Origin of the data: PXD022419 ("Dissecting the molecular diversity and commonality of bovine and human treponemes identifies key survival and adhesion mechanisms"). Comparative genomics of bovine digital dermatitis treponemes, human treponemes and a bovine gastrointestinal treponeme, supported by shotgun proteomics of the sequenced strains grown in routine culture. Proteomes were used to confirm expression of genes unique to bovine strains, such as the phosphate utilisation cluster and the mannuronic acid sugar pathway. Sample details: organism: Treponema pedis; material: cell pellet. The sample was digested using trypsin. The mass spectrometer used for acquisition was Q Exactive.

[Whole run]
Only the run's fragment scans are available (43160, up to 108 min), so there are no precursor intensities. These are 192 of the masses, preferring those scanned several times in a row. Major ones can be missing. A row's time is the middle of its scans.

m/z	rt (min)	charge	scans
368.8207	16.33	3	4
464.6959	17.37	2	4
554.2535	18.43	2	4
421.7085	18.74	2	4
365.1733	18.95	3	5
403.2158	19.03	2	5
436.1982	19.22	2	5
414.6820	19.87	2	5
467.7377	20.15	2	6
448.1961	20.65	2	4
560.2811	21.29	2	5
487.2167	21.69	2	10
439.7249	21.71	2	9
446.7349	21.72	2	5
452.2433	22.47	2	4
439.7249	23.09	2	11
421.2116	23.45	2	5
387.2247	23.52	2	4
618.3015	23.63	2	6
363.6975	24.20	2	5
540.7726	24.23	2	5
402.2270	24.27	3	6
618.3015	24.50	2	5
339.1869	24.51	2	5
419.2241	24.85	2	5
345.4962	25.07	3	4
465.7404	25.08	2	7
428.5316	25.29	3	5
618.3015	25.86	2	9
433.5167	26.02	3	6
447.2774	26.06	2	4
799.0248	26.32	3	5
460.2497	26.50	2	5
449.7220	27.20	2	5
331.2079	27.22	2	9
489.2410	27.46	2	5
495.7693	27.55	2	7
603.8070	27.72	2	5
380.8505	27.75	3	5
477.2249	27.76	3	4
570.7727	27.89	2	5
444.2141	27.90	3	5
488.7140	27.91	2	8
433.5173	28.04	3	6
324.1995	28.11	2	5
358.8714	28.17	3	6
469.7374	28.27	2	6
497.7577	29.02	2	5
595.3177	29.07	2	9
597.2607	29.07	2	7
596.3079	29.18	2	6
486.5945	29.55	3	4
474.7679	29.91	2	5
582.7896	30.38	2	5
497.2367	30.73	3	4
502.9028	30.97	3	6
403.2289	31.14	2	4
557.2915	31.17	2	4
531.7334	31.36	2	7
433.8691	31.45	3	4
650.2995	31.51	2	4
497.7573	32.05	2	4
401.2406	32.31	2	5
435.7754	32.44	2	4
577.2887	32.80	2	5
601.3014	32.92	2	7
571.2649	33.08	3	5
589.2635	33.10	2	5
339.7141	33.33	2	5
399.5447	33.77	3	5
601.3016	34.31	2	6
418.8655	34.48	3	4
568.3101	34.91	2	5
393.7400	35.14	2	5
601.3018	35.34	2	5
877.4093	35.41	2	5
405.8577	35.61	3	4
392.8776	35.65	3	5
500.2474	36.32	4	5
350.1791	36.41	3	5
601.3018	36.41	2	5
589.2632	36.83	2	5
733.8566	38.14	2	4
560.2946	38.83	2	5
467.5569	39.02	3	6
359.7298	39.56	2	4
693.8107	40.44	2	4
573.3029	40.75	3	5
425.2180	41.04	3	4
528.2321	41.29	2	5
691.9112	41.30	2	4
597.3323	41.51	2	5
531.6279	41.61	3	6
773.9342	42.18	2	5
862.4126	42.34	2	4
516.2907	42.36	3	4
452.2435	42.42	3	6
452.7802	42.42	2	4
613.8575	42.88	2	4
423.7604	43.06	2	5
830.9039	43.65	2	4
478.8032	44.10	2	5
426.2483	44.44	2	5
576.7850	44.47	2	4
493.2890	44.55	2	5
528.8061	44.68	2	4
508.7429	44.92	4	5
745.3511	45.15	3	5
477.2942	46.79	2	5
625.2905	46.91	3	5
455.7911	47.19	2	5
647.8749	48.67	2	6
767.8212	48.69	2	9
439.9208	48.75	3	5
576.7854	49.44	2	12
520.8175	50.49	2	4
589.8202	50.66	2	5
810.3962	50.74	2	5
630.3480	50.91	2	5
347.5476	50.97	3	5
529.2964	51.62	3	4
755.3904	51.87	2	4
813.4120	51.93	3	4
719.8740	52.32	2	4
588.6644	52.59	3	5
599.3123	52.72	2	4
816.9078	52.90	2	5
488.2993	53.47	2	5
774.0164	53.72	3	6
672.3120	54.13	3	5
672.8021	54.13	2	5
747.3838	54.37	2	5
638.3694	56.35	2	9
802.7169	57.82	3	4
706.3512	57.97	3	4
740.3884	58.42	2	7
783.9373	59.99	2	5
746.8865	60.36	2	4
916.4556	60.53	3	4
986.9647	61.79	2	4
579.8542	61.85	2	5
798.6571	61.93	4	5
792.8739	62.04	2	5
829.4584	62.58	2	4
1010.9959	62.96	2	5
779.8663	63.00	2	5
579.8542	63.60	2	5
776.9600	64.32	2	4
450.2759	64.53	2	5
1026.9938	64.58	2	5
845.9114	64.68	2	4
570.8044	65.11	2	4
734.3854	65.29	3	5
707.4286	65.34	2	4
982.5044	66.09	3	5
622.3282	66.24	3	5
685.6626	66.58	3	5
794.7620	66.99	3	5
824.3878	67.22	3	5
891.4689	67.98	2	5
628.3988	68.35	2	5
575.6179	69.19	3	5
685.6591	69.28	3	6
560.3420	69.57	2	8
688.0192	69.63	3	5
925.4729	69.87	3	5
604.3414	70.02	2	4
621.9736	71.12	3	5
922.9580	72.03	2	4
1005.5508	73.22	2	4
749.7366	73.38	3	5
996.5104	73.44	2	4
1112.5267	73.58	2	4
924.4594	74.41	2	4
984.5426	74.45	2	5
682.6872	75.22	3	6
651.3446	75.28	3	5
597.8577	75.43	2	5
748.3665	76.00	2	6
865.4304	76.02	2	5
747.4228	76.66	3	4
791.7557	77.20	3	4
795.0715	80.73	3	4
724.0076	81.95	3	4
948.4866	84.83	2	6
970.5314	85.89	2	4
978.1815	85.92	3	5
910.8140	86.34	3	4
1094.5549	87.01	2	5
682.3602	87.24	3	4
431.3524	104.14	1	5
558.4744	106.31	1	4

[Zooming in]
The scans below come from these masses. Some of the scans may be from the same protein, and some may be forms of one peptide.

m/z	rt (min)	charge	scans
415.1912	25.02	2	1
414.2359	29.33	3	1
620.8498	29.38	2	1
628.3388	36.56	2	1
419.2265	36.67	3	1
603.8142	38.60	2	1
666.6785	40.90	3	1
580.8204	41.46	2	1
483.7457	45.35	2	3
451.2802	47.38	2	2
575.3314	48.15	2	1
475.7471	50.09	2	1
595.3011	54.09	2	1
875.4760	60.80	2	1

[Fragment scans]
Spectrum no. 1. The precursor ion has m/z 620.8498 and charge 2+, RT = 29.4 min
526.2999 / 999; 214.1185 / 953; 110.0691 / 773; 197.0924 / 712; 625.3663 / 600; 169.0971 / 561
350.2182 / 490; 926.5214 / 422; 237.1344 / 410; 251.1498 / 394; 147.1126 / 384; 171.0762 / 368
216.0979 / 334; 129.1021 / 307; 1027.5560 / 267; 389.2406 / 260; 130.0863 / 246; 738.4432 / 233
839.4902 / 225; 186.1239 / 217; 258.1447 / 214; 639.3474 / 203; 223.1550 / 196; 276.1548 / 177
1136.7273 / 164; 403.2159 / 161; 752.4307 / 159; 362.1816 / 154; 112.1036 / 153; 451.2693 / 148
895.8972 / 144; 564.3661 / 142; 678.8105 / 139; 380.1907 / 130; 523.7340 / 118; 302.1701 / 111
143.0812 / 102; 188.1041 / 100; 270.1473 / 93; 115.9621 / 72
Ion assignments: y1 147.1126, y2 276.1548, y3 389.2406, y4 526.2999, y5 625.3663, y6 738.4432, y7 839.4902, y8 926.5214, b2 214.1185, y1-18 129.1021, y1-17 130.0863, y2-18 258.1447, b2-17 197.0924, a2 186.1239, NT-28 internal 188.1041, NT internal 216.0979, HI-28 internal 223.1550, VH internal 237.1344, HI internal 251.1498, STI internal 302.1701, IVH internal 350.2182, HIE-18 internal 362.1816, HIE internal 380.1907, TSTI internal 403.2159, TIVH internal 451.2693, imm H 110.0691
Interpretation: VNTSTIVHIEK
Posterior probability: 99%
Protein: Uncharacterized protein TP-0789 domain-containing protein (TPE_2750, S5ZRA6, Treponema pedis)

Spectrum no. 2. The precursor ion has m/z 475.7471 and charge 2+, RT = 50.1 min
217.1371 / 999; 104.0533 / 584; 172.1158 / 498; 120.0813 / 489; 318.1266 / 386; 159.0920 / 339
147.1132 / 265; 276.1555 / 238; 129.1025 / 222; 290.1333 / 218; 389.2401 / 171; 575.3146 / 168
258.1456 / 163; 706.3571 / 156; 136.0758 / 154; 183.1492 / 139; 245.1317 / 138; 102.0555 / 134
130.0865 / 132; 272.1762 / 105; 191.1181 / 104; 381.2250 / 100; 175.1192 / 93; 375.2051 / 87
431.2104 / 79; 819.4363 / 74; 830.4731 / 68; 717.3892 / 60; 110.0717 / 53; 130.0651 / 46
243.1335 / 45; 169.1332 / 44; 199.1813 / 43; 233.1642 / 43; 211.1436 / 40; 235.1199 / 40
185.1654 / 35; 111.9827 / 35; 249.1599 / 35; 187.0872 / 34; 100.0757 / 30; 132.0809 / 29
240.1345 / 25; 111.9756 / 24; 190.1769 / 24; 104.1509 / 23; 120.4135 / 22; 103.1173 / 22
Ion assignments: y1 147.1132, y2 276.1555, y3 389.2401, y4 575.3146, y5 706.3571, y6 819.4363, b2 245.1317, y1-18 129.1025, y1-17 130.0865, y2-18 258.1456, a2 217.1371, IE internal 243.1335, MW-28 internal 290.1333, MW internal 318.1266, LMW internal 431.2104, imm E 102.0555, imm M 104.0533, imm W 159.0920
Interpretation: MLMWIEK
Posterior probability: 99%
Protein: Uncharacterized protein TP-0789 domain-containing protein (TPE_2750, S5ZRA6, Treponema pedis)

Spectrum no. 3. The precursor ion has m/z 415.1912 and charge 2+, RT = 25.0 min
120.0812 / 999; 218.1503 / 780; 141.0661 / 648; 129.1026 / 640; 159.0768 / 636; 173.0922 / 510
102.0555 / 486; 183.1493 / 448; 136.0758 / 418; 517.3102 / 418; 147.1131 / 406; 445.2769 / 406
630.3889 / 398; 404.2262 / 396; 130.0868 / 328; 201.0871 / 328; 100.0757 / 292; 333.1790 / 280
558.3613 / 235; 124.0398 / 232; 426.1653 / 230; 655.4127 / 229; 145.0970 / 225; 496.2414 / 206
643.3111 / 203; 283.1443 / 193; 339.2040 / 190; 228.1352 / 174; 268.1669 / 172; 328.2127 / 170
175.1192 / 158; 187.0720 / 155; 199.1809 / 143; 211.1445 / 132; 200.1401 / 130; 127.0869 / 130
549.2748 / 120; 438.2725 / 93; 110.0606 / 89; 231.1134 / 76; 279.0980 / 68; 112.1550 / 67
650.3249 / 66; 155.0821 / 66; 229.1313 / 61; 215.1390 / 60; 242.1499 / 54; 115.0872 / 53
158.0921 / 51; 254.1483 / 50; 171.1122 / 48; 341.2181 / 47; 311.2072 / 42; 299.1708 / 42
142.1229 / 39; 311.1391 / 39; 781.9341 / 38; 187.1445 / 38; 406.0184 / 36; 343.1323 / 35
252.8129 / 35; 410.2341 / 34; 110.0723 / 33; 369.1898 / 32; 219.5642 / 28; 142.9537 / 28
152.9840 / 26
Ion assignments: y1 147.1131, y2 218.1503, y3 333.1790, y4 496.2414, y5 643.3111, b2 187.0720, y1-18 129.1026, y1-17 130.0868, y2-18 200.1401, a2 159.0768, FYD internal 426.1653, imm E 102.0555, imm F 120.0812, imm Y 136.0758
Interpretation: GEFYDAK
Posterior probability: 85%
Runners-up: other 15%
Protein: Uncharacterized protein TP-0789 domain-containing protein (TPE_2750, S5ZRA6, Treponema pedis)

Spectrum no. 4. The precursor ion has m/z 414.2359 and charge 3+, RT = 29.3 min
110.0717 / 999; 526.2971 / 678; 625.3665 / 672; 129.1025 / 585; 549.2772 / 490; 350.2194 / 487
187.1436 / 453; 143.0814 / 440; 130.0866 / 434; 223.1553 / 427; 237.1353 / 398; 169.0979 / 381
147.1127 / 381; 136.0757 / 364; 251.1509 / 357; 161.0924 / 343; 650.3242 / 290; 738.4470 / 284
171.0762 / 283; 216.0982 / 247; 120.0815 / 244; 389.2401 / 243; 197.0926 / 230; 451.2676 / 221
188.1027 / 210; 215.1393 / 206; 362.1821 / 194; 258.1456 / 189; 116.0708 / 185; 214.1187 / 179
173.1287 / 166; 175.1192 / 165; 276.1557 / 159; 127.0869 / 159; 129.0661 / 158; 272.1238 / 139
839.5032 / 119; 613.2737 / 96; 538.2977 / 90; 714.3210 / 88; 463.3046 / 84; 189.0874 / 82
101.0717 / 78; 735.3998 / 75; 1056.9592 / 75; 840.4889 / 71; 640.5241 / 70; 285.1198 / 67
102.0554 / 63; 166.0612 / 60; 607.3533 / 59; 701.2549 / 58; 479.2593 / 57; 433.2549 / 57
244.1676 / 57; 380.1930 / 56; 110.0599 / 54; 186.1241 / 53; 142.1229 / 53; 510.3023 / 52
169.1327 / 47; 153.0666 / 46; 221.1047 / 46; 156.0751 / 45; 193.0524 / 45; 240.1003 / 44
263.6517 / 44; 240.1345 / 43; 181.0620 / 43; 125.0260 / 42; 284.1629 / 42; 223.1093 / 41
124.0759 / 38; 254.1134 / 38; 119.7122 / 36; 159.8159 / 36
Same neutral mass as scan 1, at another charge and at about the same time. Recurring here: that scan's b2, y1, y2, y3, y4, y5, y6 and y7.
Ion assignments: y1 147.1127, y2 276.1557, y3 389.2401, y4 526.2971, y4^2 263.6517, y5 625.3665, y6 738.4470, y7 839.5032, b2 214.1187, y1-18 129.1025, y1-17 130.0866, y2-18 258.1456, y5-18 607.3533, b2-17 197.0926, a2 186.1241, IVH internal 350.2194, HIE-18 internal 362.1821, HIE internal 380.1930, TIVH internal 451.2676, IVHI internal 463.3046, VHIE internal 479.2593, imm E 102.0554, imm H 110.0717
Interpretation: VNTSTIVHIEK
Posterior probability: 99%
Protein: Uncharacterized protein TP-0789 domain-containing protein (TPE_2750, S5ZRA6, Treponema pedis)

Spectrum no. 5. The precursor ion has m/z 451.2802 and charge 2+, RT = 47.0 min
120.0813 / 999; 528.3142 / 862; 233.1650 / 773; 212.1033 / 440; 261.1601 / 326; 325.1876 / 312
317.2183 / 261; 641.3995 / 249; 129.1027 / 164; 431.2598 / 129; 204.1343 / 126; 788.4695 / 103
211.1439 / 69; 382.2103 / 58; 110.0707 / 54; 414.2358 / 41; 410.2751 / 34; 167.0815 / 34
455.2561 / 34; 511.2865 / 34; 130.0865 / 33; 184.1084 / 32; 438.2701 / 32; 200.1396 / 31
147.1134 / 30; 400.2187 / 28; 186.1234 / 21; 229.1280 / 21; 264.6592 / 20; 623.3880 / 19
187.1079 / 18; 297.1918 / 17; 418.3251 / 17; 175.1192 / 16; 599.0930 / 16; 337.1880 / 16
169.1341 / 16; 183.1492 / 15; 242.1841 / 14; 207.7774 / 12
Ion assignments: y1 147.1134, y2 204.1343, y3 317.2183, y4 431.2598, y5 528.3142, y5^2 264.6592, y6 641.3995, y7 788.4695, b2 261.1601, y1-18 129.1027, y1-17 130.0865, y2-18 186.1234, y2-17 187.1079, y4-17 414.2358, y5-17 511.2865, a2 233.1650, LP-28 internal 183.1492, PN-28 internal 184.1084, LP internal 211.1439, PN internal 212.1033, LPN internal 325.1876, PNLG internal 382.2103, LPNL internal 438.2701, imm F 120.0813
Interpretation: IFLPNLGK
Posterior probability: 99%
Protein: Uncharacterized protein TP-0789 domain-containing protein (TPE_2750, S5ZRA6, Treponema pedis)

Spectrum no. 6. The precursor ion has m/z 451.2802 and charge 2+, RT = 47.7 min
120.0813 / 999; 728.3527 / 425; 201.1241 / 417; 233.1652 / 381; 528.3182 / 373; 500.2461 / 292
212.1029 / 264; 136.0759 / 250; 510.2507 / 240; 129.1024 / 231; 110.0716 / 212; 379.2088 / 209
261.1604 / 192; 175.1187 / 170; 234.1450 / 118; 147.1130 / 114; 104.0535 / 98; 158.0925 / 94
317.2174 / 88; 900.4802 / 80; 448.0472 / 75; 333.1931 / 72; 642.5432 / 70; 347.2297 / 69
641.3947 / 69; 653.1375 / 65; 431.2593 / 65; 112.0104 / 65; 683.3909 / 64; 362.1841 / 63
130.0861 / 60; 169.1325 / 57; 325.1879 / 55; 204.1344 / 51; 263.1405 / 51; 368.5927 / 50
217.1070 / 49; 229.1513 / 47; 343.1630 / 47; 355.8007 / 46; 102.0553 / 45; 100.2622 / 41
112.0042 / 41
Same precursor as scan 5. Recurring here: scan 5's b2, y1, y2, y3, y4, y5 and y6.
Ion assignments: y1 147.1130, y2 204.1344, y3 317.2174, y4 431.2593, y5 528.3182, y6 641.3947, b2 261.1604, y1-18 129.1024, y1-17 130.0861, a2 233.1652, LPN internal 325.1879, imm F 120.0813
Interpretation: IFLPNLGK
Posterior probability: 99%
Protein: Uncharacterized protein TP-0789 domain-containing protein (TPE_2750, S5ZRA6, Treponema pedis)
Likely interfering peptide: VREDLDLMGFR [z=3] - y1 175.1187, y3 379.2088, b4 500.2461, y4 510.2507, b6 728.3527

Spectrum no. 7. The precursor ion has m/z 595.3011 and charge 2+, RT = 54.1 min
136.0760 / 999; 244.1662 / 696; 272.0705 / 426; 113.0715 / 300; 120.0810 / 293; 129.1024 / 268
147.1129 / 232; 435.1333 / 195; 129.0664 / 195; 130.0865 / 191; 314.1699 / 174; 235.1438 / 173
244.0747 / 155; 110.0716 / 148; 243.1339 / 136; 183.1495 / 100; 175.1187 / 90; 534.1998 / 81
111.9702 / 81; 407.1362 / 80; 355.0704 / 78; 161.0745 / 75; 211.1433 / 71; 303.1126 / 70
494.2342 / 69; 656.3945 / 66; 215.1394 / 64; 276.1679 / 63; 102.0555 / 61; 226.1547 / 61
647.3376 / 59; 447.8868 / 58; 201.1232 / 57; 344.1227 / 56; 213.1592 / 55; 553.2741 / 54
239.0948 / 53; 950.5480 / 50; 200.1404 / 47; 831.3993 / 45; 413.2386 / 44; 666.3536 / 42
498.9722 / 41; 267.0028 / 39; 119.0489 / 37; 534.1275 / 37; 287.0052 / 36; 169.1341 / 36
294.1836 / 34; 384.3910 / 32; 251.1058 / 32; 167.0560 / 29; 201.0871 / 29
Ion assignments: y1 147.1129, y2 244.1662, y6 656.3945, b2 272.0705, b3 435.1333, b4 534.1998, y1-18 129.1024, y1-17 130.0865, y2-18 226.1547, a2 244.0747, a3 407.1362, EA internal 201.0871, VI internal 213.1592, IE-28 internal 215.1394, IE internal 243.1339, IEA internal 314.1699, VIEA internal 413.2386, imm E 102.0555, imm Y 136.0760
Interpretation: (pyro)-QC(cam)YVIEAVPK
Posterior probability: 99%
Protein: Uncharacterized protein TP-0789 domain-containing protein (TPE_2750, S5ZRA6, Treponema pedis)

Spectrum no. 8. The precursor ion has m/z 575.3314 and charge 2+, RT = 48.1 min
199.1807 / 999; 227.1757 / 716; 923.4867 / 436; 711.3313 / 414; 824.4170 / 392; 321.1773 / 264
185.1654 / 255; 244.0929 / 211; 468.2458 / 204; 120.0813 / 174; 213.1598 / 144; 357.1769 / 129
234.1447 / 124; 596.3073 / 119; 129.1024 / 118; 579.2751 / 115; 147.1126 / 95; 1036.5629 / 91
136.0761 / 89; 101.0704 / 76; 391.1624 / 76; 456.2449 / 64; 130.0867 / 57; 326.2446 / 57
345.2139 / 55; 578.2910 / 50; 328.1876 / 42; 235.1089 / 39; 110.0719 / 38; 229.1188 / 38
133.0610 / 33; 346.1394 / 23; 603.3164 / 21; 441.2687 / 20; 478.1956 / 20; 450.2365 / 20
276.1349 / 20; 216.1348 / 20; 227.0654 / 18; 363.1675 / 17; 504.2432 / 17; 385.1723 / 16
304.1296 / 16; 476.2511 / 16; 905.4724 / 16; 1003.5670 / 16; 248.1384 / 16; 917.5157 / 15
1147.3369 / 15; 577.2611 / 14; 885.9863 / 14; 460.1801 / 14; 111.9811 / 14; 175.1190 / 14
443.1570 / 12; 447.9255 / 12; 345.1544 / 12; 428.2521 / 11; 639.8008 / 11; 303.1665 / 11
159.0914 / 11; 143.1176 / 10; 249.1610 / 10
Ion assignments: y1 147.1126, y2 234.1447, y3 321.1773, y4 468.2458, y5 596.3073, y6 711.3313, y7 824.4170, y8 923.4867, y9 1036.5629, b2 227.1757, b3 326.2446, y1-18 129.1024, y1-17 130.0867, y2-18 216.1348, y3-18 303.1665, y4-18 450.2365, y5-18 578.2910, y5-17 579.2751, y8-18 905.4724, a2 199.1807, LV-28 internal 185.1654, LV internal 213.1598, ID internal 229.1188, FS internal 235.1089, DQ internal 244.0929, QF-28 internal 248.1384, QF internal 276.1349, VID internal 328.1876, QFS-18 internal 345.1544, IDQ internal 357.1769, QFS internal 363.1675, DQF internal 391.1624, LVID internal 441.2687, VIDQ internal 456.2449, DQFS internal 478.1956, IDQF internal 504.2432, imm Q 101.0704, imm F 120.0813
Interpretation: ILVIDQFSSK
Posterior probability: 99%
Protein: Uncharacterized protein TP-0789 domain-containing protein (TPE_2750, S5ZRA6, Treponema pedis)

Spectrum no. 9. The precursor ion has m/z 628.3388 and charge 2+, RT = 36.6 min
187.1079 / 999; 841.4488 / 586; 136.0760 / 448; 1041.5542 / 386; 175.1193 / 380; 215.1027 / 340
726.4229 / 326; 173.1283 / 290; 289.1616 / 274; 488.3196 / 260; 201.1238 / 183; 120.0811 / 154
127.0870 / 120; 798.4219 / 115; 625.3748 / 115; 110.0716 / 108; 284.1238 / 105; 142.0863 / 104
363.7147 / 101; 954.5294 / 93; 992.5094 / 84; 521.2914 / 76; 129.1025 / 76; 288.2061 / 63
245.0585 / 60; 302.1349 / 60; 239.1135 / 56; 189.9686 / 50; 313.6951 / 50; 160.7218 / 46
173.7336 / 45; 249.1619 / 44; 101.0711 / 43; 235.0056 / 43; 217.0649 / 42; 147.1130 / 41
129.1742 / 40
Ion assignments: y1 175.1193, y2 288.2061, y4 488.3196, y5 625.3748, y6 726.4229, y6^2 363.7147, y7 841.4488, y8 954.5294, y9 1041.5542, y9^2 521.2914, b2 215.1027, b3 302.1349, b3-18 284.1238, a2 187.1079, SL-28 internal 173.1283, SL internal 201.1238, TH internal 239.1135, imm H 110.0716
Interpretation: DVSLDTHTVLR
Posterior probability: 99%
Protein: Uncharacterized protein TP-0789 domain-containing protein (TPE_2750, S5ZRA6, Treponema pedis)

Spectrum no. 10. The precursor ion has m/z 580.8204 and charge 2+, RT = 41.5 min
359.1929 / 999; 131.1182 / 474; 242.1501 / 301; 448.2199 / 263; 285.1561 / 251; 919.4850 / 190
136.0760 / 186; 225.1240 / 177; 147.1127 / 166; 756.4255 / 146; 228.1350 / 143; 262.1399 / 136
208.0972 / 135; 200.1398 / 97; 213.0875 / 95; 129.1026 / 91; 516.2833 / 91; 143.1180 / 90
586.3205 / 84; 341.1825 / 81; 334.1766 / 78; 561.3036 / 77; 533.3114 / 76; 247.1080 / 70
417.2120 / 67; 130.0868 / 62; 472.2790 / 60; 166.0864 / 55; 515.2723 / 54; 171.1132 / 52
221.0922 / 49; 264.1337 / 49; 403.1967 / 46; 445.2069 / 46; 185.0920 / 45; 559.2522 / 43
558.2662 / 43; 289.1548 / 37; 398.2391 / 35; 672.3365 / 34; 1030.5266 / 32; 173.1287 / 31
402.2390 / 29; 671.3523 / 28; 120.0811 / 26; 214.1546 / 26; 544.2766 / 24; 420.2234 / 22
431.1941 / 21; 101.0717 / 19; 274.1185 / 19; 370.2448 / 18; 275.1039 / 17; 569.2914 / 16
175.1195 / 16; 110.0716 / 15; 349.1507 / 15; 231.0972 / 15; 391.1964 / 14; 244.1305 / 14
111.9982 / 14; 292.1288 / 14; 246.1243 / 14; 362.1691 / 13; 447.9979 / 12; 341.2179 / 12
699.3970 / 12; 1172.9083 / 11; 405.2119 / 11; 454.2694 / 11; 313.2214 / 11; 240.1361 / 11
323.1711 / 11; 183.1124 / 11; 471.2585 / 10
Ion assignments: y1 147.1127, y2 262.1399, y3 359.1929, y4 472.2790, y5 586.3205, y6 699.3970, y7 756.4255, y8 919.4850, b2 242.1501, b3 405.2119, y1-18 129.1026, y1-17 130.0868, y2-18 244.1305, y3-18 341.1825, y4-18 454.2694, y5-17 569.2914, y9-17 1030.5266, y9-18^2 515.2723, b2-17 225.1240, b4-17 445.2069, b6-18 671.3523, b6-17 672.3365, a2 214.1546, GI-28 internal 143.1180, GI internal 171.1132, PD-28 internal 185.0920, IN-28 internal 200.1398, PD internal 213.0875, YG internal 221.0922, IN internal 228.1350, QY-28 internal 264.1337, GIN internal 285.1561, QY internal 292.1288, YGI internal 334.1766, INI internal 341.2179, QYG internal 349.1507, GINI internal 398.2391, YGIN internal 448.2199, imm Q 101.0717, imm Y 136.0760
Interpretation: IQYGINIPDK
Posterior probability: 99%
Protein: Uncharacterized protein TP-0789 domain-containing protein (TPE_2750, S5ZRA6, Treponema pedis)

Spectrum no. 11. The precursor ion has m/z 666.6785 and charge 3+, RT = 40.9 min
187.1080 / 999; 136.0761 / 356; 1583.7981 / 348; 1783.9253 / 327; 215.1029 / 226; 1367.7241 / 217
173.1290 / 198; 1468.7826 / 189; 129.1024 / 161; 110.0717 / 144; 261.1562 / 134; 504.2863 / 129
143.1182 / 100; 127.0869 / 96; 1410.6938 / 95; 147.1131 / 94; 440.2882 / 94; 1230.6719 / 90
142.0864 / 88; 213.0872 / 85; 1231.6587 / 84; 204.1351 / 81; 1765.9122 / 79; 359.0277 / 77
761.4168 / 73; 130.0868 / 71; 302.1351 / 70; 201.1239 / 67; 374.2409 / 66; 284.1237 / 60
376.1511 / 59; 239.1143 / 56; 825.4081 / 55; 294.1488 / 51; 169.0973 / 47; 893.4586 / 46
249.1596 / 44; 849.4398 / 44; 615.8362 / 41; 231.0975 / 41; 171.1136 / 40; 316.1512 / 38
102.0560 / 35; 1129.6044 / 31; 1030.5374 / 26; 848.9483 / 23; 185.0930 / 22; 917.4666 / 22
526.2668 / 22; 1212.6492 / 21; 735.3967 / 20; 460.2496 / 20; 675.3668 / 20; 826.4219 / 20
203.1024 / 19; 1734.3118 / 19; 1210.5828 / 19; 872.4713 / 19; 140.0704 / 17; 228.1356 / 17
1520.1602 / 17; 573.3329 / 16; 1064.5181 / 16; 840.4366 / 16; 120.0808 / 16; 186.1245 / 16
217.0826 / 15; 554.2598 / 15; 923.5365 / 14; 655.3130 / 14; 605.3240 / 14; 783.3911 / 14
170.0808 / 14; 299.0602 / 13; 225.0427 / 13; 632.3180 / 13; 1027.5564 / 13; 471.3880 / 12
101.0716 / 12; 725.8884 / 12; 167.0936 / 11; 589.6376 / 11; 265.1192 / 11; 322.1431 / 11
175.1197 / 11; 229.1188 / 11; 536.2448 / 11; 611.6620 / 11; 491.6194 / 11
Against scan 9, the neutral mass is about 742.35 Da heavier. Shared peaks include scan 9's b2 and b3. Shifted by that mass: that scan's y1 to 917.4666 (y8 here), y2 to 1030.5374 (y9 here), y4 to 1230.6719 (y11 here), y5 to 1367.7241 (y12 here), y6 to 1468.7826 (y13 here).
Ion assignments: y1 147.1131, y2 204.1351, y3 261.1562, y4 374.2409, y6 632.3180, y8 917.4666, y9 1030.5374, y10 1129.6044, y11 1230.6719, y11^2 615.8362, y12 1367.7241, y13 1468.7826, y14 1583.7981, y15^2 848.9483, y16 1783.9253, b2 215.1029, b3 302.1351, y1-18 129.1024, y1-17 130.0868, y2-18 186.1245, y11-18 1212.6492, y12-18^2 675.3668, y13-18^2 725.8884, y14-18^2 783.3911, y15-17^2 840.4366, y16-18 1765.9122, b3-18 284.1237, a2 187.1080, LG-28 internal 143.1182, LG internal 171.1136, SL-28 internal 173.1290, SL internal 201.1239, DT internal 217.0826, LGG internal 228.1356, LD internal 229.1188, TH internal 239.1143, SLD internal 316.1512, imm E 102.0560, imm H 110.0717
Interpretation: DVSLDTHTVLREEELGGK
Posterior probability: 99%
Protein: Uncharacterized protein TP-0789 domain-containing protein (TPE_2750, S5ZRA6, Treponema pedis)

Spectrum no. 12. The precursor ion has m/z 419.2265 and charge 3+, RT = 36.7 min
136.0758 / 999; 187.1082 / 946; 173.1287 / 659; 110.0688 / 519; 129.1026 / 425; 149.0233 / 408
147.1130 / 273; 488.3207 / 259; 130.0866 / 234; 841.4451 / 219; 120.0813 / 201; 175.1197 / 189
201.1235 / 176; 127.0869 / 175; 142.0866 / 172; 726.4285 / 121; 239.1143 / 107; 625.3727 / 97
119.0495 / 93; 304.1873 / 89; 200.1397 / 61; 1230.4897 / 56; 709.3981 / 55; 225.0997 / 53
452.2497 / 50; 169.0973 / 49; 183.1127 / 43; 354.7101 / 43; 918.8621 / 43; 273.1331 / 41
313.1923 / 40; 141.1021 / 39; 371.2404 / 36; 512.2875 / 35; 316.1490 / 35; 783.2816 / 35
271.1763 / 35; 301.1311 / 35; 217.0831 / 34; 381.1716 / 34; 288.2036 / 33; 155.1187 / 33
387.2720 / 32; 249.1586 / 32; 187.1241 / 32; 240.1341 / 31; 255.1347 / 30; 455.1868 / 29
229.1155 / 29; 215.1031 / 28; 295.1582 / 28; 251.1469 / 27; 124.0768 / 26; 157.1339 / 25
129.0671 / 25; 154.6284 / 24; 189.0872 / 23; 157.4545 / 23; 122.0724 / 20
Same neutral mass as scan 9, in a different charge state and at about the same time. Shared peaks include scan 9's b2, y1, y2, y4, y5, y6 and y7.
Ion assignments: y1 175.1197, y2 288.2036, y3 387.2720, y4 488.3207, y5 625.3727, y5^2 313.1923, y6 726.4285, y7 841.4451, b2 215.1031, y2-17 271.1763, y5-18^2 304.1873, y6-17 709.3981, y6-18^2 354.7101, y9-18^2 512.2875, a2 187.1082, SLD internal 316.1490, DTHT internal 455.1868, imm H 110.0688
Interpretation: DVSLDTHTVLR
Posterior probability: 99%
Protein: Uncharacterized protein TP-0789 domain-containing protein (TPE_2750, S5ZRA6, Treponema pedis)

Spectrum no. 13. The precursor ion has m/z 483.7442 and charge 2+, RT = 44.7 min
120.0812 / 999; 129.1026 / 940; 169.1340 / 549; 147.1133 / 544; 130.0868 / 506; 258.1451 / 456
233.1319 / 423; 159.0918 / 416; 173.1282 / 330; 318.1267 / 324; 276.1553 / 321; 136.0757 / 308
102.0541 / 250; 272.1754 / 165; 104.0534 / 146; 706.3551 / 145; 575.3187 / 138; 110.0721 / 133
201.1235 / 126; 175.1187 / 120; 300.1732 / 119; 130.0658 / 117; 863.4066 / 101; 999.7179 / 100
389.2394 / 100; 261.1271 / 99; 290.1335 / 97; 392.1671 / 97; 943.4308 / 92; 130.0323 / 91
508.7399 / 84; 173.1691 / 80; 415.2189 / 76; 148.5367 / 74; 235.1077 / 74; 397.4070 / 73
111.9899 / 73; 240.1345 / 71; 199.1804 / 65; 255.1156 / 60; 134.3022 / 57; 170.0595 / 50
Relative to scan 2, the neutral mass is about 15.99 Da heavier. Recurring here: scan 2's y1, y2, y3, y4 and y5. Moved by the same mass: that scan's b2 to 261.1271.
Ion assignments: y1 147.1133, y2 276.1553, y3 389.2394, y4 575.3187, y5 706.3551, b2 261.1271, b3 392.1671, y1-18 129.1026, y1-17 130.0868, y2-18 258.1451, a2 233.1319, imm E 102.0541, imm M 104.0534, imm W 159.0918
Interpretation: M(ox)LMWIEK
Posterior probability: 99%
Protein: Uncharacterized protein TP-0789 domain-containing protein (TPE_2750, S5ZRA6, Treponema pedis)

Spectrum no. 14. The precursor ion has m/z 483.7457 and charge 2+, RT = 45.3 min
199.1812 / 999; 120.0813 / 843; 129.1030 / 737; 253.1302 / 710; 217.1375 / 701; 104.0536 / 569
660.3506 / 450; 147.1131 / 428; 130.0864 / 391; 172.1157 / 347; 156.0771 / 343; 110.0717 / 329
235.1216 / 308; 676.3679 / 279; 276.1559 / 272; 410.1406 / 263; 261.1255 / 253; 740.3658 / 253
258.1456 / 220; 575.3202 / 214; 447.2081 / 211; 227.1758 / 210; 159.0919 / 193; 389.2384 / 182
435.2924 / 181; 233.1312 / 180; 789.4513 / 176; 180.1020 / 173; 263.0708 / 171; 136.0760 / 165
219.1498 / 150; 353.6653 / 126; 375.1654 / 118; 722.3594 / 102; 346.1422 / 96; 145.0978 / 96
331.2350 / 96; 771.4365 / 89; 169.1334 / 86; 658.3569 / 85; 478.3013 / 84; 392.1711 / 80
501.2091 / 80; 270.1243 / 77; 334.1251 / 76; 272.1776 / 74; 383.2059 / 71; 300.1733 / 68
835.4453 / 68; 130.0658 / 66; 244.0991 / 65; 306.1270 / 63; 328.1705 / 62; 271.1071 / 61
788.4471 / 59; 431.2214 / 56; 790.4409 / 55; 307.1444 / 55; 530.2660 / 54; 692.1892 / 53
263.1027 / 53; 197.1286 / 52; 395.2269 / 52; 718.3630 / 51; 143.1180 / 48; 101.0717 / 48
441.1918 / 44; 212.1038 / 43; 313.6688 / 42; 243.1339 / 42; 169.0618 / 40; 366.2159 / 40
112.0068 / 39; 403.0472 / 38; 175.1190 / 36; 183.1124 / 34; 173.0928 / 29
Same precursor as scan 13. A modification may sit on another residue here, which would move the fragments between the two sites. Shared peaks include scan 13's b3, y1, y2, y3 and y4.
Ion assignments: y1 147.1131, y2 276.1559, y3 389.2384, y4 575.3202, y5 722.3594, y6 835.4453, b3 392.1711, y1-18 129.1030, y1-17 130.0864, y2-18 258.1456, y5-64 658.3569, y6-64 771.4365, b3-64 328.1705, a2 217.1375, LM(ox)W internal 447.2081, imm M 104.0536, imm W 159.0919
Interpretation: MLM(ox)WIEK
Posterior probability: 70%
Runners-up: M(ox)LMWIEK 25%
Protein: Uncharacterized protein TP-0789 domain-containing protein (TPE_2750, S5ZRA6, Treponema pedis)

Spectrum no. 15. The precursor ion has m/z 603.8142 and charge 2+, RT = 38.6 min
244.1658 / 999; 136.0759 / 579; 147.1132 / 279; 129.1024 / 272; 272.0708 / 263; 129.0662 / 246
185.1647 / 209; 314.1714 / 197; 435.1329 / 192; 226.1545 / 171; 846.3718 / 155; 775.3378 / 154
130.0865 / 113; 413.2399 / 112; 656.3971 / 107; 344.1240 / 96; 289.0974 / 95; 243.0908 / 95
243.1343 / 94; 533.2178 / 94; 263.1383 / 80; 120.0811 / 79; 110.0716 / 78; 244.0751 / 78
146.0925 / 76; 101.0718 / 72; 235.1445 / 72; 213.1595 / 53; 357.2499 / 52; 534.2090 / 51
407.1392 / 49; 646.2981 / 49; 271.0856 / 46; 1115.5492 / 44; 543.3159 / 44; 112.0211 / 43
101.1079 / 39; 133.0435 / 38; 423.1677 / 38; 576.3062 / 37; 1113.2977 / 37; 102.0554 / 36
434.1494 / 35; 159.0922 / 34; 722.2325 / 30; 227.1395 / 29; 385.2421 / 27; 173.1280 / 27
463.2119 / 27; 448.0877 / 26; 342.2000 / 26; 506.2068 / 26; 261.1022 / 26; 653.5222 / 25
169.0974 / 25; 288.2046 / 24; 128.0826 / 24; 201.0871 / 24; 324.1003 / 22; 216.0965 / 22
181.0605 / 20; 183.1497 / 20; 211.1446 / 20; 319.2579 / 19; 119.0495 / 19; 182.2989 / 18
Relative to scan 7, this peptide measures about 17.03 Da heavier. Shared peaks include scan 7's y1, y2 and y6. Moved by the same mass: that scan's b2 to 289.0974.
Ion assignments: y1 147.1132, y2 244.1658, y5 543.3159, y6 656.3971, b2 289.0974, y1-18 129.1024, y1-17 130.0865, y2-18 226.1545, y2-17 227.1395, b2-18 271.0856, b2-17 272.0708, b3-18 434.1494, b3-17 435.1329, b4-18 533.2178, b5-18 646.2981, a1 101.0718, a2 261.1022, VI-28 internal 185.1647, EA internal 201.0871, VI internal 213.1595, YV-28 internal 235.1445, IE internal 243.1343, YV internal 263.1383, IEA internal 314.1714, C(cam)Y internal 324.1003, VIEA internal 413.2399, C(cam)YV internal 423.1677, imm K 101.1079, imm E 102.0554, imm C(cam) 133.0435, imm Y 136.0759
Interpretation: QC(cam)YVIEAVPK
Posterior probability: 99%
Protein: Uncharacterized protein TP-0789 domain-containing protein (TPE_2750, S5ZRA6, Treponema pedis)

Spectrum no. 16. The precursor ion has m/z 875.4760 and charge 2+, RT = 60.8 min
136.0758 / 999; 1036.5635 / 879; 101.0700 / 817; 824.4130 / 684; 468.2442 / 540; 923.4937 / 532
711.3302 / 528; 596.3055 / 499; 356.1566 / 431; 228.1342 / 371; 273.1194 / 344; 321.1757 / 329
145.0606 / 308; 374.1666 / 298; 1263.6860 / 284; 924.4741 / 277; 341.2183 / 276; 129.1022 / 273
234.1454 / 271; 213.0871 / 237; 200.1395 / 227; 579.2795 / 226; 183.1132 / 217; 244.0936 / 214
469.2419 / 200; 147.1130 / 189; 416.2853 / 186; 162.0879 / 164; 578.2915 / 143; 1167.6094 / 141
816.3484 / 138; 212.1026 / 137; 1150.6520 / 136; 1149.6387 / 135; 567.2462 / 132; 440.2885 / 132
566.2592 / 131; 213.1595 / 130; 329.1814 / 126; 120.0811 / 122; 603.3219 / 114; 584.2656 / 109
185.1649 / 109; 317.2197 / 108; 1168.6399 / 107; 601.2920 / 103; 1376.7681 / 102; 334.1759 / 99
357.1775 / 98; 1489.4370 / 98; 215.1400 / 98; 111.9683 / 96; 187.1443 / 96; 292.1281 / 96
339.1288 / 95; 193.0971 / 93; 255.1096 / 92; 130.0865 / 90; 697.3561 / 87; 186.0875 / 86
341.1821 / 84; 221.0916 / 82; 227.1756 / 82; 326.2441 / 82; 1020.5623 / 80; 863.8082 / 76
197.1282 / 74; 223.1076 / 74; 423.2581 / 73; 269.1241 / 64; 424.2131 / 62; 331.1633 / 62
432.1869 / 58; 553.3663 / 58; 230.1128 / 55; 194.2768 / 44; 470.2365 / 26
Against scan 8, this peptide measures about 600.29 Da heavier. The peaks in common include scan 8's y2, y3, y4, y5, y6, y7, y8 and y9.
Ion assignments: y1 147.1130, y2 234.1454, y3 321.1757, y4 468.2442, y5 596.3055, y6 711.3302, y7 824.4130, y8 923.4937, y9 1036.5635, y10 1149.6387, y11 1263.6860, y12 1376.7681, b2 145.0606, b3 273.1194, b4 374.1666, b6 601.2920, y1-18 129.1022, y1-17 130.0865, y5-18 578.2915, y5-17 579.2795, b3-18 255.1096, b4-18 356.1566, b5-18 469.2419, b6-17 584.2656, b7-17 697.3561, LV-28 internal 185.1649, GQ internal 186.0875, TL-28 internal 187.1443, TL-18 internal 197.1282, LN-28 internal 200.1395, QT-18 internal 212.1026, LV internal 213.1595, TL internal 215.1400, IL internal 227.1756, LN internal 228.1342, QT internal 230.1128, DQ internal 244.0936, ILV internal 326.2441, TLN internal 329.1814, LNI internal 341.2183, IDQ internal 357.1775, NILV internal 440.2885, imm Q 101.0700, imm F 120.0811, y10 13C 1150.6520
Interpretation: SGQTLNILVIDQFSSK
Posterior probability: 99%
Protein: Uncharacterized protein TP-0789 domain-containing protein (TPE_2750, S5ZRA6, Treponema pedis)

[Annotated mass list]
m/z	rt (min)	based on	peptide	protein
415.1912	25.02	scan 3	GEFYDAK	Uncharacterized protein TP-0789 domain-containing protein (S5ZRA6)
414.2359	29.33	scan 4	VNTSTIVHIEK	Uncharacterized protein TP-0789 domain-containing protein (S5ZRA6)
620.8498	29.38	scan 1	VNTSTIVHIEK	Uncharacterized protein TP-0789 domain-containing protein (S5ZRA6)
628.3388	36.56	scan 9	DVSLDTHTVLR	Uncharacterized protein TP-0789 domain-containing protein (S5ZRA6)
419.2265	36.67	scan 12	DVSLDTHTVLR	Uncharacterized protein TP-0789 domain-containing protein (S5ZRA6)
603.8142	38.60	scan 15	QC(cam)YVIEAVPK	Uncharacterized protein TP-0789 domain-containing protein (S5ZRA6)
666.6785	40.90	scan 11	DVSLDTHTVLREEELGGK	Uncharacterized protein TP-0789 domain-containing protein (S5ZRA6)
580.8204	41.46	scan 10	IQYGINIPDK	Uncharacterized protein TP-0789 domain-containing protein (S5ZRA6)
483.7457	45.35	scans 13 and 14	M(ox)LMWIEK	Uncharacterized protein TP-0789 domain-containing protein (S5ZRA6)
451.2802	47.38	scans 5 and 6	IFLPNLGK	Uncharacterized protein TP-0789 domain-containing protein (S5ZRA6)
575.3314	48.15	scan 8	ILVIDQFSSK	Uncharacterized protein TP-0789 domain-containing protein (S5ZRA6)
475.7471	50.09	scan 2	MLMWIEK	Uncharacterized protein TP-0789 domain-containing protein (S5ZRA6)
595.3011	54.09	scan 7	(pyro)-QC(cam)YVIEAVPK	Uncharacterized protein TP-0789 domain-containing protein (S5ZRA6)
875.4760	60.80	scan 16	SGQTLNILVIDQFSSK	Uncharacterized protein TP-0789 domain-containing protein (S5ZRA6)

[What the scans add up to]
- Scans 1, 2, 3, 4, 5, 6, 7, 8, 9, 10, 11, 12, 13, 14, 15 and 16: 10 peptides of Uncharacterized protein TP-0789 domain-containing protein (TPE_2750, S5ZRA6, Treponema pedis). These scans cover residues 57-72, 109-116, 146-173, 182-188, 196-202 and 233-253 of its 264 residues.